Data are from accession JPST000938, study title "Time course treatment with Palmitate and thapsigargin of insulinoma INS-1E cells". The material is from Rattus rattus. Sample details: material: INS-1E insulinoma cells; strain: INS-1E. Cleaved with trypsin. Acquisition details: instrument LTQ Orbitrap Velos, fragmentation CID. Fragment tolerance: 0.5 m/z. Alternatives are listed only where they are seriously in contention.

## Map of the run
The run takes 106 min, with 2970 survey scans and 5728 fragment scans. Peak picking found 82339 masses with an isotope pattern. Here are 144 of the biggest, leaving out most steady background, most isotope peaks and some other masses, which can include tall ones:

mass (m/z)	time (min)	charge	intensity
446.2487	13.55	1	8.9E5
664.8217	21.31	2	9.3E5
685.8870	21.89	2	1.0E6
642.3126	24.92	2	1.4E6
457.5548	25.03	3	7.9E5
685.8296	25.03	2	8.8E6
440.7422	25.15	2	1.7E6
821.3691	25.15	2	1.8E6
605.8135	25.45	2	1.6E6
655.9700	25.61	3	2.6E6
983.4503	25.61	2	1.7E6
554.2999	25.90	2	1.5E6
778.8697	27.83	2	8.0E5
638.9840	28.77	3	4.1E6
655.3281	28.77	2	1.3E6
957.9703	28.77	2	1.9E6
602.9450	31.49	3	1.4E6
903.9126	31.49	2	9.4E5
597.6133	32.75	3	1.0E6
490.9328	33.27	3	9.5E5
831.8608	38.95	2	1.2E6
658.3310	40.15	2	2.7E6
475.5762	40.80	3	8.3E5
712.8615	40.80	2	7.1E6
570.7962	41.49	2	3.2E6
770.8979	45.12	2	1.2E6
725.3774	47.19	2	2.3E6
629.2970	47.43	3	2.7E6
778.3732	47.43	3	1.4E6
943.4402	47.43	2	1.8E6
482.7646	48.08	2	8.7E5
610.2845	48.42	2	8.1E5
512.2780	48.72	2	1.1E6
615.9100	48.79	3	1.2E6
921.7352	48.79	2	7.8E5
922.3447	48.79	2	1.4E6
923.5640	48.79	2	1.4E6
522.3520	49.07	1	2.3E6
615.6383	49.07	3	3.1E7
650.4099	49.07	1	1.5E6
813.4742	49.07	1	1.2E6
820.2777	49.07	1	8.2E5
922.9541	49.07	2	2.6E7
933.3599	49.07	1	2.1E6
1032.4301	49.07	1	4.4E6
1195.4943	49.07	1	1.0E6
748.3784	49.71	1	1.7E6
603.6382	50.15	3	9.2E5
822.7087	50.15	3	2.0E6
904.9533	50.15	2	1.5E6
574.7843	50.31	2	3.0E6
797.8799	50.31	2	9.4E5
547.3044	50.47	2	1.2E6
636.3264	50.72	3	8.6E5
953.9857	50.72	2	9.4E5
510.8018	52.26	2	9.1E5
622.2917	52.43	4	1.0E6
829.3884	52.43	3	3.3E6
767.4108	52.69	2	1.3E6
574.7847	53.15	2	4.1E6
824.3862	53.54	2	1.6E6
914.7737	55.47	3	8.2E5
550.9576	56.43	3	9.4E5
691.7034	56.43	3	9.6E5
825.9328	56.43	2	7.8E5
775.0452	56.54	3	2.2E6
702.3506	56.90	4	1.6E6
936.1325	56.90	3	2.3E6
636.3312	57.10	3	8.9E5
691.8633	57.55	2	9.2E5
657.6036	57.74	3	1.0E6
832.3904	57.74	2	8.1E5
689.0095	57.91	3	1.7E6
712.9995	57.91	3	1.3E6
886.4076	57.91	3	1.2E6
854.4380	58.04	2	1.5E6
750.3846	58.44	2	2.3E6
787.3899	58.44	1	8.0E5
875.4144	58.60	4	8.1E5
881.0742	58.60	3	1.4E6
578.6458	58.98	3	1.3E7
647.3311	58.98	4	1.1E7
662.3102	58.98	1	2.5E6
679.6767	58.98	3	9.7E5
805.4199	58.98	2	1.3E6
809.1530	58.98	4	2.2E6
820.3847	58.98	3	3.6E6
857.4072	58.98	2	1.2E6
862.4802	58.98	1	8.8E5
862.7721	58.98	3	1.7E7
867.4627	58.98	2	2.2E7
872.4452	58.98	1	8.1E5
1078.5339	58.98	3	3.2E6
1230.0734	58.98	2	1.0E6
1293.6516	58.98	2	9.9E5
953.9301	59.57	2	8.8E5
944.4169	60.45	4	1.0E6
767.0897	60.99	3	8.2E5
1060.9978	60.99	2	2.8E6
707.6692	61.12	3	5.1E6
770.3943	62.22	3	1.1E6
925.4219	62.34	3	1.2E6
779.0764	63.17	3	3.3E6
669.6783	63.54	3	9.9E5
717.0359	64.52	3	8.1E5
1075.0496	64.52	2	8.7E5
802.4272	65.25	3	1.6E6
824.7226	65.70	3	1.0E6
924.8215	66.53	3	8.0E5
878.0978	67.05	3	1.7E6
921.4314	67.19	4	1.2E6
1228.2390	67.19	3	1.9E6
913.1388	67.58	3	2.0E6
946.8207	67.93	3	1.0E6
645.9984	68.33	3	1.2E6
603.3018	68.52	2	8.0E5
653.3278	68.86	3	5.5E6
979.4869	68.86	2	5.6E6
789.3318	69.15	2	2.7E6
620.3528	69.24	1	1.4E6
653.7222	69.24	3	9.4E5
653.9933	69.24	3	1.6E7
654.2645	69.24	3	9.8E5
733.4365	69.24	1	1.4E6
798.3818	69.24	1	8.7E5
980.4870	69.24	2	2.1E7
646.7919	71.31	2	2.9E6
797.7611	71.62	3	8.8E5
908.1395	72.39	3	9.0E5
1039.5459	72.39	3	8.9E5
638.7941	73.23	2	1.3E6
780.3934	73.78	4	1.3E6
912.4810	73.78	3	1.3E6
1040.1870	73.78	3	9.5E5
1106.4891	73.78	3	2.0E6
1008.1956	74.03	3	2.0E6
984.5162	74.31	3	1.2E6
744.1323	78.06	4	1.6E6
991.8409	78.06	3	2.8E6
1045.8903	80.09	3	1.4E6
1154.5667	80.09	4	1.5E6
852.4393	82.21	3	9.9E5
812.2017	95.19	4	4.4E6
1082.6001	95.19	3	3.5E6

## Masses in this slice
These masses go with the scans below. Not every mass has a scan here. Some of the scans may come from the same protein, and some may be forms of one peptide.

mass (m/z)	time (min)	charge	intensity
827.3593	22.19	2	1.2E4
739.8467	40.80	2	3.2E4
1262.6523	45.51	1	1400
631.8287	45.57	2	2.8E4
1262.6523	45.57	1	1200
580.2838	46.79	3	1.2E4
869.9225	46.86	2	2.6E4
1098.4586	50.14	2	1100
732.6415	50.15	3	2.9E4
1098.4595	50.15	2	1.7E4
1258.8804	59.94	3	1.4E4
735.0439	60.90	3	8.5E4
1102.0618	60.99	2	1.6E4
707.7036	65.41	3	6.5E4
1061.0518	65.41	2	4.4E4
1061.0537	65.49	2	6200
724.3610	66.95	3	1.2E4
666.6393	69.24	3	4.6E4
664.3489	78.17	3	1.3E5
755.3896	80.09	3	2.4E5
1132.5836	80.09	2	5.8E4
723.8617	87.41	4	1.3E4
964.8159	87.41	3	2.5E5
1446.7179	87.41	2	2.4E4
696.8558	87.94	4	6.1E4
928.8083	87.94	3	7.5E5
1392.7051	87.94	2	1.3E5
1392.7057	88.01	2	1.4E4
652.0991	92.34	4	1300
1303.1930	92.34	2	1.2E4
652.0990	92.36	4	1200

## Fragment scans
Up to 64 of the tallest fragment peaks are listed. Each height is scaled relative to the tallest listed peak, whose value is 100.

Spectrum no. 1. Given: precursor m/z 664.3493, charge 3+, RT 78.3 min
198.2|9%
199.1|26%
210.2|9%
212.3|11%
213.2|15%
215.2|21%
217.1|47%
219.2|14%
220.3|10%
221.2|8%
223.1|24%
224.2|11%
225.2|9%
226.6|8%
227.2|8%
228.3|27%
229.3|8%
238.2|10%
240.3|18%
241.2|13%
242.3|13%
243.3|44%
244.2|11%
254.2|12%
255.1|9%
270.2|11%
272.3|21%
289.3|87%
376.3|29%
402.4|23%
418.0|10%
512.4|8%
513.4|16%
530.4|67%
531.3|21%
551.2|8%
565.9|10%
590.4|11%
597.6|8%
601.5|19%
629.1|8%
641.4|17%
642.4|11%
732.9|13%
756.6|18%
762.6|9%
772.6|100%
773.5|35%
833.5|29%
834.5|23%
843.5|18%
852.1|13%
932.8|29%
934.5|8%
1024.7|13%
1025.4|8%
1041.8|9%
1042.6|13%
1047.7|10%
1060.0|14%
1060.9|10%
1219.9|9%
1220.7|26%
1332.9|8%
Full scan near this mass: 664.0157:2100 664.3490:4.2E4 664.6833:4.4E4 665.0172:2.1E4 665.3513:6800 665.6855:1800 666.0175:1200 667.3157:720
First choice: [+304.2054]-ADVGDAVDTALEQLNR (confidence 99%)
Protein: Hexosyltransferase (Chpf2, D4ADR5, Rattus norvegicus)
Fragment matches: 289.3 y2 +NR, 402.4 y3 +L, 530.4 y4 +Q, 772.6 y6 +LE, 843.5 y7 +A, 376.3 b1 +[+304.2054]-A, 590.4 b3 +DV, 762.6 b5 +GD, 833.5 b6 +A, 1047.7 b8 +VD, 1219.9 b10 +TA, 1332.9 b11 +L, 852.1 b14++ +EQL, 272.3 y2-NH3, 512.4 y4-H2O, 513.4 y4-NH3, 641.4 y5-H2O, 1042.6 y9-NH3, 565.9 b9-H2O++, 601.5 b10-H2O++, 531.3 y4 isotope, 773.5 y6 isotope

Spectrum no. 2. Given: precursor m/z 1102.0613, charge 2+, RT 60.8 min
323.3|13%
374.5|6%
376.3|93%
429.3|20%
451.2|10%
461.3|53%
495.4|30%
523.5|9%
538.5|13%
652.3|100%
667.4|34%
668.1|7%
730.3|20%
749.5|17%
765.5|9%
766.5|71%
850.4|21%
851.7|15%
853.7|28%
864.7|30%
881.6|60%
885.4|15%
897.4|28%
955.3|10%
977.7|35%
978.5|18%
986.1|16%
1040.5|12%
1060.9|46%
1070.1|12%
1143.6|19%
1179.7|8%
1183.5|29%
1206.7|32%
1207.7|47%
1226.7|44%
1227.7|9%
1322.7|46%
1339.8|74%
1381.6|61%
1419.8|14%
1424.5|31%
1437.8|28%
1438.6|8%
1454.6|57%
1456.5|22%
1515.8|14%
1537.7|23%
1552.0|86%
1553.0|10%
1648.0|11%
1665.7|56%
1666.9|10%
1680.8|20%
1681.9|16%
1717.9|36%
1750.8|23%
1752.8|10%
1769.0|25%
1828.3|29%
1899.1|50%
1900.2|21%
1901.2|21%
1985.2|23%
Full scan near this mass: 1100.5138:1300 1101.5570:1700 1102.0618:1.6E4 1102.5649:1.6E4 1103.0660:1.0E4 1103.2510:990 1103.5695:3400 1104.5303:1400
First choice: [+304.2054]-AFEPDLTEDDVESK[+304.2054] (confidence 99%)
Protein: GATA zinc finger domain containing 2A (Gatad2a, A0ABK0LDI1, Rattus norvegicus)
Fragment matches: 451.2 y1 +K[+304.2054], 538.5 y2 +S, 667.4 y3 +E, 766.5 y4 +V, 881.6 y5 +D, 1226.7 y8 +TED, 1339.8 y9 +L, 1454.6 y10 +D, 1552.0 y11 +P, 1680.8 y12 +E, 376.3 b1 +[+304.2054]-A, 523.5 b2 +F, 652.3 b3 +E, 749.5 b4 +P, 977.7 b6 +DL, 1207.7 b8 +TE, 1322.7 b9 +D, 1437.8 b10 +D, 1665.7 b12 +VE, 1752.8 b13 +S, 1419.8 b10-H2O, 1648.0 b12-H2O, 495.4 a2, 1179.7 a8, 864.7 b5 or y5-NH3, 1227.7 y8 isotope, 1438.6 b10 isotope, 1553.0 y11 isotope, 1681.9 y12 isotope

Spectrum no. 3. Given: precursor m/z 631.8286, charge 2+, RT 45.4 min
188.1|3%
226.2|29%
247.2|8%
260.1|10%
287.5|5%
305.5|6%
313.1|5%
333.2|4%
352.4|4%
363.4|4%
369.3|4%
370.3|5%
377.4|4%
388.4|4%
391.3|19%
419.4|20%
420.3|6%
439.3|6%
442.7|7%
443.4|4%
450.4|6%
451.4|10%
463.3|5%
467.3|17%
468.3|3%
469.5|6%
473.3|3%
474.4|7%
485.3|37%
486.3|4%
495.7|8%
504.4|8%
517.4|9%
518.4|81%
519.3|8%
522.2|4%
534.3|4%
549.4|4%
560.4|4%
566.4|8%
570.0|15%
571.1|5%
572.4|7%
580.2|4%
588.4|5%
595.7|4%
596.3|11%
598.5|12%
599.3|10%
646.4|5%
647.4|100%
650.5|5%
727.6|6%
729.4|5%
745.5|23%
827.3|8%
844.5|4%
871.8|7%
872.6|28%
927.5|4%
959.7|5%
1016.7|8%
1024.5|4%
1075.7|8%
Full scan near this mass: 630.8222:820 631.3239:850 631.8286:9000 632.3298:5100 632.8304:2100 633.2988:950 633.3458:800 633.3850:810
First choice: [+304.2054]-NVEPQSGDL (confidence 99%)
Protein: Sorting nexin 29 (Tnfrsf17, D3ZKQ8, Rattus norvegicus)
Fragment matches: 247.2 y2 +DL, 745.5 y7, 419.4 b1 +[+304.2054]-N, 518.4 b2 +V, 647.4 b3 +E, 872.6 b5 +PQ, 959.7 b6 +S, 1016.7 b7 +G, 598.5 y6-H2O, 391.3 y4 or a1, 420.3 b1 isotope

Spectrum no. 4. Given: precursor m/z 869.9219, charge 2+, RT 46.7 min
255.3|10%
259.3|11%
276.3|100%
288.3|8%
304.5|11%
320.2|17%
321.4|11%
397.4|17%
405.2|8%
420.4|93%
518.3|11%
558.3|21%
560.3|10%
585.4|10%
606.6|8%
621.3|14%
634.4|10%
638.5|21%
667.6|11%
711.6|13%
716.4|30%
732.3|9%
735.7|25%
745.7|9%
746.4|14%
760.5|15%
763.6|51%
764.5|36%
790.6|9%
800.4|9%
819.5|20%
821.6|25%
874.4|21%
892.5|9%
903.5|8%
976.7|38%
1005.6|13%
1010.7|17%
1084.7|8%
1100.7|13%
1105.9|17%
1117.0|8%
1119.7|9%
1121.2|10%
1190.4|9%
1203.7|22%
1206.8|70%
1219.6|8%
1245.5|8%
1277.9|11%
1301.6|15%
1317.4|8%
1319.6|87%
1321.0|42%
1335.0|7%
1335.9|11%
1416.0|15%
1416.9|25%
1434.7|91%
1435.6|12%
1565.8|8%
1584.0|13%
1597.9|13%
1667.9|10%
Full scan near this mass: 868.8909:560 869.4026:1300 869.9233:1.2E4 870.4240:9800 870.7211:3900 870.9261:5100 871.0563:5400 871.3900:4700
First choice: [+304.2054]-DISNLEENDETR (confidence 99%)
Protein: Sodium-dependent neutral amino acid transporter SLC6A17 (Slc6a17, P31662, Rattus norvegicus)
Fragment matches: 276.3 y2 +TR, 405.2 y3 +E, 634.4 y5 +ND, 763.6 y6 +E, 892.5 y7 +E, 1005.6 y8 +L, 1119.7 y9 +N, 560.3 y9++, 1206.8 y10 +S, 1319.6 y11 +I, 420.4 b1 +[+304.2054]-D, 976.7 b6, 1105.9 b7 +E, 1219.6 b8 +N, 1335.0 b9 +D, 259.3 y2-NH3, 746.4 y6-NH3, 874.4 y7-H2O, 716.4 b4-H2O

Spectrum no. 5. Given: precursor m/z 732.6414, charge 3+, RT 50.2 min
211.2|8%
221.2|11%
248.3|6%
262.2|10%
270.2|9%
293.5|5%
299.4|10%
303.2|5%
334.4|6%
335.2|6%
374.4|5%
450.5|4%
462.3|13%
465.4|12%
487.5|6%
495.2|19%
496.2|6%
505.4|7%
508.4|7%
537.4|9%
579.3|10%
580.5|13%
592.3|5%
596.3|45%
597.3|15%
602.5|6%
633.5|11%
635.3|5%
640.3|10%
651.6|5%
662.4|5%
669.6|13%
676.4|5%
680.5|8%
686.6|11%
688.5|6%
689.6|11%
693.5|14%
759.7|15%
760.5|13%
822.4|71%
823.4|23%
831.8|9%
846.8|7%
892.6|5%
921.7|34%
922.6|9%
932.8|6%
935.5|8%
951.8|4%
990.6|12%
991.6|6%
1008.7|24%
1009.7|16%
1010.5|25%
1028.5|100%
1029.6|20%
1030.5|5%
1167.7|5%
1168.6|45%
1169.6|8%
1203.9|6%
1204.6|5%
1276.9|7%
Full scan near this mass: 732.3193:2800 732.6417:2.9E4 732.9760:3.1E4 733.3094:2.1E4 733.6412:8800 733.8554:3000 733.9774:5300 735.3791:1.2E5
First choice: [+304.2054]-C[+57.0215]DLEVSC[+57.0215]PDGYTC[+57.0215]C[+57.0215]R (confidence 99%)
Protein: Progranulin (Grn, P23785, Rattus norvegicus)
Fragment matches: 335.2 y2 +C[+57.0215]R, 495.2 y3 +C[+57.0215], 248.3 y3++, 596.3 y4 +T, 1028.5 y8, 465.4 b1 +[+304.2054]-C[+57.0215], 580.5 b2 +D, 693.5 b3 +L, 822.4 b4 +E, 921.7 b5 +V, 1008.7 b6 +S, 1168.6 b7 +C[+57.0215], 633.5 b8++ +P, 579.3 y4-NH3, 1010.5 y8-H2O, 990.6 b6-H2O, 496.2 y3 isotope, 597.3 y4 isotope, 823.4 b4 isotope, 922.6 b5 isotope, 991.6 b6-H2O isotope, 1009.7 b6 isotope, 1029.6 y8 isotope, 1169.6 b7 isotope

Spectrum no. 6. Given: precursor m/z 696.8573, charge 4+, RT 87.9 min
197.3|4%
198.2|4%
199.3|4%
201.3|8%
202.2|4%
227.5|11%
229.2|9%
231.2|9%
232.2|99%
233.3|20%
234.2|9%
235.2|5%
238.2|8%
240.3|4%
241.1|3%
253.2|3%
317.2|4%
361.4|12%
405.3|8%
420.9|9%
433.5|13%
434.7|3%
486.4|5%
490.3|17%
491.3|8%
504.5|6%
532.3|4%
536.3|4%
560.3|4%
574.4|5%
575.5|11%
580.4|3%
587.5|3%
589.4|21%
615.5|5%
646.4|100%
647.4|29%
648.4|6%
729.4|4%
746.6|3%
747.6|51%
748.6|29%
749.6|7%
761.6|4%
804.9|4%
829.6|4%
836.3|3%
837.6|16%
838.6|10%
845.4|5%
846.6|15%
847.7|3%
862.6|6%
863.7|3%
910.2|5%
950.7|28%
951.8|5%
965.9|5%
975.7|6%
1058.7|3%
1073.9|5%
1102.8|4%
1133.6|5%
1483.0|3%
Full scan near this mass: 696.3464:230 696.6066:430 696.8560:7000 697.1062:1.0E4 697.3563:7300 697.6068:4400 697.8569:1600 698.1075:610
First choice: [+304.2054]-QAADM[+15.9949]ILLDDNFASIVTGVEEGR (confidence 99%)
Protein: Sodium/potassium-transporting ATPase subunit alpha-1 (Atp1a1, P06685, Rattus norvegicus) (or a close relative)
Fragment matches: 232.2 y2 +GR, 361.4 y3 +E, 490.3 y4 +E, 589.4 y5 +V, 646.4 y6 +G, 846.6 y8 +VT, 804.9 y15++, 433.5 b1 +[+304.2054]-Q, 504.5 b2 +A, 575.5 b3 +A, 837.6 b5 +DM[+15.9949], 950.7 b6 +I, 729.4 y7-H2O, 829.6 y8-NH3, 486.4 b2-H2O, 405.3 a1, 747.6 y7 or y14++, 434.7 b1 isotope, 647.4 y6 isotope, 838.6 b5 isotope, 847.7 y8 isotope, 951.8 b6 isotope

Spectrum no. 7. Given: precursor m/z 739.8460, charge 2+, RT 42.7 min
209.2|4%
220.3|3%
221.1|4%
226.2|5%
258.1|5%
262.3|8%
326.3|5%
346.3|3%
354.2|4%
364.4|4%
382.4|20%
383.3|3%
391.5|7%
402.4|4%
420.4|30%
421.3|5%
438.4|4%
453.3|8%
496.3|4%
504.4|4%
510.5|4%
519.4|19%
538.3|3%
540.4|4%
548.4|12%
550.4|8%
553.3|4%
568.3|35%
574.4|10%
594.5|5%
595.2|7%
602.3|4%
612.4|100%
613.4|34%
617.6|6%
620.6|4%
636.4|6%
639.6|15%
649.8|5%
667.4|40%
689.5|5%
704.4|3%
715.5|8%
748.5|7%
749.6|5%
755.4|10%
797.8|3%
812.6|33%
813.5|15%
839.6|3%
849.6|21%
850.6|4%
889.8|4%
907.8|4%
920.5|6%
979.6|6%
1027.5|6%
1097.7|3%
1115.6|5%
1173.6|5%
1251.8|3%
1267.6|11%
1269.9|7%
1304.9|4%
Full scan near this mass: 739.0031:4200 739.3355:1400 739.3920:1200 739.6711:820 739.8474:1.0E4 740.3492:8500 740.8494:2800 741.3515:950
First choice: [+42.0106]-SDHADVSLPPQDR (confidence 98%)
Protein: STAM-binding protein (Stambp, Q8R424, Rattus norvegicus)
Fragment matches: 612.4 y5, 812.6 y7 +SL, 1097.7 y10 +ADV, 382.4 b3 +[+42.0106]-SDH, 453.3 b4 +A, 568.3 b5 +D, 667.4 b6 +V, 1304.9 b12, 594.5 y5-H2O, 364.4 b3-H2O, 550.4 b5-H2O, 849.6 b8-H2O, 354.2 a3, 540.4 a5, 383.3 b3 isotope, 613.4 y5 isotope, 813.5 y7 isotope, 850.6 b8-H2O isotope

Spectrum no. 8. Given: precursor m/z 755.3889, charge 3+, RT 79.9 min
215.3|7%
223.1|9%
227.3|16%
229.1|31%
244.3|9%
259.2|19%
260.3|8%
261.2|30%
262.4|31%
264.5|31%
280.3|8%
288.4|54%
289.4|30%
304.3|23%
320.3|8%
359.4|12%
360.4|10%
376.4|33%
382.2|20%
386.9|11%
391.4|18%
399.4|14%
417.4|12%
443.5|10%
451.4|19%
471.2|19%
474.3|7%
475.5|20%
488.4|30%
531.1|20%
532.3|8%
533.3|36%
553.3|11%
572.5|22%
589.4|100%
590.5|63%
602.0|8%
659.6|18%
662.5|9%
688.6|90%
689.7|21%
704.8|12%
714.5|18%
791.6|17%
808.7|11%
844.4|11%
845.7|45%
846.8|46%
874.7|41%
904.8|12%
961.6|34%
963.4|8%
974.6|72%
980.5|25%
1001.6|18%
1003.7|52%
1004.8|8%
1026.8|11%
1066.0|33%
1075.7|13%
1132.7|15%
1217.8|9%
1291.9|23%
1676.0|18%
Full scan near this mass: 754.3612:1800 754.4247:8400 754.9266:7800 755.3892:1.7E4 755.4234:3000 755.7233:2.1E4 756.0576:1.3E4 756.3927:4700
First choice: [+304.2054]-AVADALETGEEDAVTEALR (confidence 99%)
Protein: Chaperone Ric-8A (Ric8a, Q80ZG1, Rattus norvegicus)
Fragment matches: 288.4 y2 +LR, 359.4 y3 +A, 488.4 y4 +E, 589.4 y5 +T, 688.6 y6 +V, 874.7 y8 +DA, 1003.7 y9 +E, 376.4 b1 +[+304.2054]-A, 475.5 b2 +V, 845.7 b6, 974.6 b7 +E, 1075.7 b8 +T, 1676.0 b14, 572.5 y5-NH3, 714.5 b5-H2O, 1132.7 y10 or b9, 689.7 y6 isotope, 1004.8 y9 isotope

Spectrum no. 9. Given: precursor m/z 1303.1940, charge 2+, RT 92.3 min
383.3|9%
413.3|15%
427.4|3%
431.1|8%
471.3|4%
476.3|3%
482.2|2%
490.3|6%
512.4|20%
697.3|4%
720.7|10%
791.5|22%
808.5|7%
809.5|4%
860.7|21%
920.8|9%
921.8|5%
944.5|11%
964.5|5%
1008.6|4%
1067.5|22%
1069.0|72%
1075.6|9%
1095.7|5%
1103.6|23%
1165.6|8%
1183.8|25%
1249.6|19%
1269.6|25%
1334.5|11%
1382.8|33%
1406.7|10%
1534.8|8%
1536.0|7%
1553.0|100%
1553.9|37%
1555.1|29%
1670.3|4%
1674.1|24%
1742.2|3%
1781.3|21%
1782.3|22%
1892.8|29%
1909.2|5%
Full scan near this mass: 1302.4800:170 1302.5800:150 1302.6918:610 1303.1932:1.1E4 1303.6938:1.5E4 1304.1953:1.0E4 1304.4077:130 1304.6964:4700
First choice: [+42.0106]-SDPAVNAQLDGIISDFEALK[+304.2054]R (confidence 99%)
Protein: Septin-9 (Septin9, A6HL12, Rattus norvegicus)
Fragment matches: 720.7 y3 +LK[+304.2054]R, 791.5 y4 +A, 920.8 y5 +E, 1067.5 y6 +F, 1269.6 y8 +SD, 1382.8 y9 +I, 1553.0 y11 +GI, 1781.3 y13 +LD, 1909.2 y14 +Q, 413.3 b4, 512.4 b5 +V, 697.3 b7 +NA, 1165.6 y7-NH3, 1534.8 y11-H2O, 808.5 b8-NH3, 1406.7 b14-NH3, 809.5 b8-NH3 isotope, 921.8 y5 isotope, 1553.9 y11 isotope, 1782.3 y13 isotope

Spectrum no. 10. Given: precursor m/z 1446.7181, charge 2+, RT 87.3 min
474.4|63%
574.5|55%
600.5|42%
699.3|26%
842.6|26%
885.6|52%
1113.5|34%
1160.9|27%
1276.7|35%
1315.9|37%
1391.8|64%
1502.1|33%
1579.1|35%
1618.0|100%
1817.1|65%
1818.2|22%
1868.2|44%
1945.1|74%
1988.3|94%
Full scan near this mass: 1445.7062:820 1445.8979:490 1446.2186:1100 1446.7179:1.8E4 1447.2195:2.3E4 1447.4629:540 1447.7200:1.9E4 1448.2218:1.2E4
First choice: [+304.2054]-C[+57.0215]YVDM[+15.9949]STVDADTVTELAQVIVSR (confidence 90%)
Protein: Cytokine-like nuclear factor N-PAC (Glyr1, Q5RKH0, Rattus norvegicus)
Fragment matches: 474.4 y4, 885.6 y8, 1315.9 y12, 1502.1 y14 +AD, 1817.1 y17 +TVD, 842.6 b4, 1276.7 b8, 1391.8 b9 +D, 600.5 a2, 699.3 a3, 1818.2 y17 isotope

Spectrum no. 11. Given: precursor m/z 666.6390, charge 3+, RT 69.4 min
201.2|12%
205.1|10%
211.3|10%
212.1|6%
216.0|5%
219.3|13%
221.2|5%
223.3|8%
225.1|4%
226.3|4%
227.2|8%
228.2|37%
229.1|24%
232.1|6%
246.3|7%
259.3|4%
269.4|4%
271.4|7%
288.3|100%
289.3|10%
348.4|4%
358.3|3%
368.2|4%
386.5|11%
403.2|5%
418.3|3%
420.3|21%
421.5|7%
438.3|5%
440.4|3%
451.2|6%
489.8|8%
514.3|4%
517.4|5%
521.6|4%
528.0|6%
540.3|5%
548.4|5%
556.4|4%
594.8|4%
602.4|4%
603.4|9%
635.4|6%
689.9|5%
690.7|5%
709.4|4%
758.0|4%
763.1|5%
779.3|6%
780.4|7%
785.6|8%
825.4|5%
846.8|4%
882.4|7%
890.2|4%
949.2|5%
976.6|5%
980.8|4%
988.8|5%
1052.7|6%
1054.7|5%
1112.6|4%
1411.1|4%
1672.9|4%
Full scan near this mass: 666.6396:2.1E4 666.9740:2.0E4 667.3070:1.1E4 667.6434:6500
First choice: no peptide assigned

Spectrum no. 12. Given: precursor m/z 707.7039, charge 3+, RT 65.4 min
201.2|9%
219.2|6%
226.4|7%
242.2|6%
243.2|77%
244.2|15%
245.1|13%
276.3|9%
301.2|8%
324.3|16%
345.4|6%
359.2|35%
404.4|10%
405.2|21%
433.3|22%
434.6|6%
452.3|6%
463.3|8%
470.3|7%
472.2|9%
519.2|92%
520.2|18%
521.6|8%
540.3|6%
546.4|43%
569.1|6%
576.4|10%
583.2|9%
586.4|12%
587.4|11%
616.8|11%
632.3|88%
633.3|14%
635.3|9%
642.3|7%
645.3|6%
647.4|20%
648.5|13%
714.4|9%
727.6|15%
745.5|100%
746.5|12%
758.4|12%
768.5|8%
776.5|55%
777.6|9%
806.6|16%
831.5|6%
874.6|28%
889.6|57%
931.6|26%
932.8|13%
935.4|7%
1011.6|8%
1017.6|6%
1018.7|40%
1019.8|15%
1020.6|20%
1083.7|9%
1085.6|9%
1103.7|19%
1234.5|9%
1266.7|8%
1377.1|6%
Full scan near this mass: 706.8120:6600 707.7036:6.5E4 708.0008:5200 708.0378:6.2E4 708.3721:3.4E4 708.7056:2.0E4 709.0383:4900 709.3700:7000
First choice: [+304.2054]-QITELEN[+0.9840]GGEILNETR (confidence 90%)
Protein: Glutamyl-tRNA(Gln) amidotransferase subunit B, mitochondrial (Gatb, A6J5Y1, Rattus norvegicus)
Fragment matches: 276.3 y2 +TR, 405.2 y3 +E, 519.2 y4 +N, 632.3 y5 +L, 745.5 y6 +I, 874.6 y7 +E, 931.6 y8 +G, 1103.7 y10 +N[+0.9840]G, 616.8 y11++ +E, 433.3 b1 +[+304.2054]-Q, 546.4 b2 +I, 647.4 b3 +T, 776.5 b4 +E, 889.6 b5 +L, 1018.7 b6 +E, 1085.6 y10-H2O, 758.4 b4-H2O, 520.2 y4 isotope, 633.3 y5 isotope, 746.5 y6 isotope, 777.6 b4 isotope, 932.8 y8 isotope, 1019.8 b6 isotope

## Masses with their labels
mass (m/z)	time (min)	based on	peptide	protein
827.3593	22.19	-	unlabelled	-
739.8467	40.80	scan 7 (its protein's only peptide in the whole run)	[+42.0106]-SDHADVSLPPQDR	Stambp (rests on one peptide)
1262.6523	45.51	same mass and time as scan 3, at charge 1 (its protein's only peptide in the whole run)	[+304.2054]-NVEPQSGDL	Tnfrsf17 (rests on one peptide)
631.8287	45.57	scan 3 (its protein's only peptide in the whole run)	[+304.2054]-NVEPQSGDL	Tnfrsf17 (rests on one peptide)
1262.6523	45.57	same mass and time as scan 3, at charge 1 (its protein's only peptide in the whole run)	[+304.2054]-NVEPQSGDL	Tnfrsf17 (rests on one peptide)
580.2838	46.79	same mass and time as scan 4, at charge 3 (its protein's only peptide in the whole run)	[+304.2054]-DISNLEENDETR	Slc6a17 (rests on one peptide)
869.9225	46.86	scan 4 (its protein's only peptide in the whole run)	[+304.2054]-DISNLEENDETR	Slc6a17 (rests on one peptide)
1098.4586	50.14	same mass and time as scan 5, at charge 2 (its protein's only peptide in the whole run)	[+304.2054]-C[+57.0215]DLEVSC[+57.0215]PDGYTC[+57.0215]C[+57.0215]R	Grn (rests on one peptide)
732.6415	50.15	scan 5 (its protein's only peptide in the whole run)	[+304.2054]-C[+57.0215]DLEVSC[+57.0215]PDGYTC[+57.0215]C[+57.0215]R	Grn (rests on one peptide)
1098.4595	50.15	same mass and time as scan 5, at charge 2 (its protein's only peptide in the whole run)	[+304.2054]-C[+57.0215]DLEVSC[+57.0215]PDGYTC[+57.0215]C[+57.0215]R	Grn (rests on one peptide)
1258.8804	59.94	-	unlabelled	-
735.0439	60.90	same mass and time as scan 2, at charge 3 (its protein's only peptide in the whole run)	[+304.2054]-AFEPDLTEDDVESK[+304.2054]	Gatad2a (rests on one peptide)
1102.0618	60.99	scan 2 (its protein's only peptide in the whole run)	[+304.2054]-AFEPDLTEDDVESK[+304.2054]	Gatad2a (rests on one peptide)
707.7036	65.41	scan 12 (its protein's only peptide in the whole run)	[+304.2054]-QITELEN[+0.9840]GGEILNETR	Gatb (rests on one peptide)
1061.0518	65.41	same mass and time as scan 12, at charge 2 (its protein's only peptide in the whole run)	[+304.2054]-QITELEN[+0.9840]GGEILNETR	Gatb (rests on one peptide)
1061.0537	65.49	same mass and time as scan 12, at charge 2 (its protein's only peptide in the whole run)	[+304.2054]-QITELEN[+0.9840]GGEILNETR	Gatb (rests on one peptide)
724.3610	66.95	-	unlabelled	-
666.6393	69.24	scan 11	unlabelled	-
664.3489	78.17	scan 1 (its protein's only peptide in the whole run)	[+304.2054]-ADVGDAVDTALEQLNR	Chpf2 (rests on one peptide)
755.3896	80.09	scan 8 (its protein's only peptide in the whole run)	[+304.2054]-AVADALETGEEDAVTEALR	Ric8a (rests on one peptide)
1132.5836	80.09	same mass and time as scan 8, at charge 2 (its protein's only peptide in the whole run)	[+304.2054]-AVADALETGEEDAVTEALR	Ric8a (rests on one peptide)
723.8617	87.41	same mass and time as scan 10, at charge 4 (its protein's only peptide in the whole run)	[+304.2054]-C[+57.0215]YVDM[+15.9949]STVDADTVTELAQVIVSR	Glyr1 (rests on one peptide)
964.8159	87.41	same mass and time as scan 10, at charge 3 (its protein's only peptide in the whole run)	[+304.2054]-C[+57.0215]YVDM[+15.9949]STVDADTVTELAQVIVSR	Glyr1 (rests on one peptide)
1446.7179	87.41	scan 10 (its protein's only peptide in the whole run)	[+304.2054]-C[+57.0215]YVDM[+15.9949]STVDADTVTELAQVIVSR	Glyr1 (rests on one peptide)
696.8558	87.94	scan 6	[+304.2054]-QAADM[+15.9949]ILLDDNFASIVTGVEEGR	Atp1a1 (or a close relative)
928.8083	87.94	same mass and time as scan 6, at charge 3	[+304.2054]-QAADM[+15.9949]ILLDDNFASIVTGVEEGR	Atp1a1 (or a close relative)
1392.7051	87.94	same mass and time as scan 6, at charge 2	[+304.2054]-QAADM[+15.9949]ILLDDNFASIVTGVEEGR	Atp1a1 (or a close relative)
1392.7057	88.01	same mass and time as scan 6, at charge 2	[+304.2054]-QAADM[+15.9949]ILLDDNFASIVTGVEEGR	Atp1a1 (or a close relative)
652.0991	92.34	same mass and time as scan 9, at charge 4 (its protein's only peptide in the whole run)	[+42.0106]-SDPAVNAQLDGIISDFEALK[+304.2054]R	Septin9 (rests on one peptide)
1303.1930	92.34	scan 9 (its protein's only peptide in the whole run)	[+42.0106]-SDPAVNAQLDGIISDFEALK[+304.2054]R	Septin9 (rests on one peptide)
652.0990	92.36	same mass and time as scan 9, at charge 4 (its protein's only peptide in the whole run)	[+42.0106]-SDPAVNAQLDGIISDFEALK[+304.2054]R	Septin9 (rests on one peptide)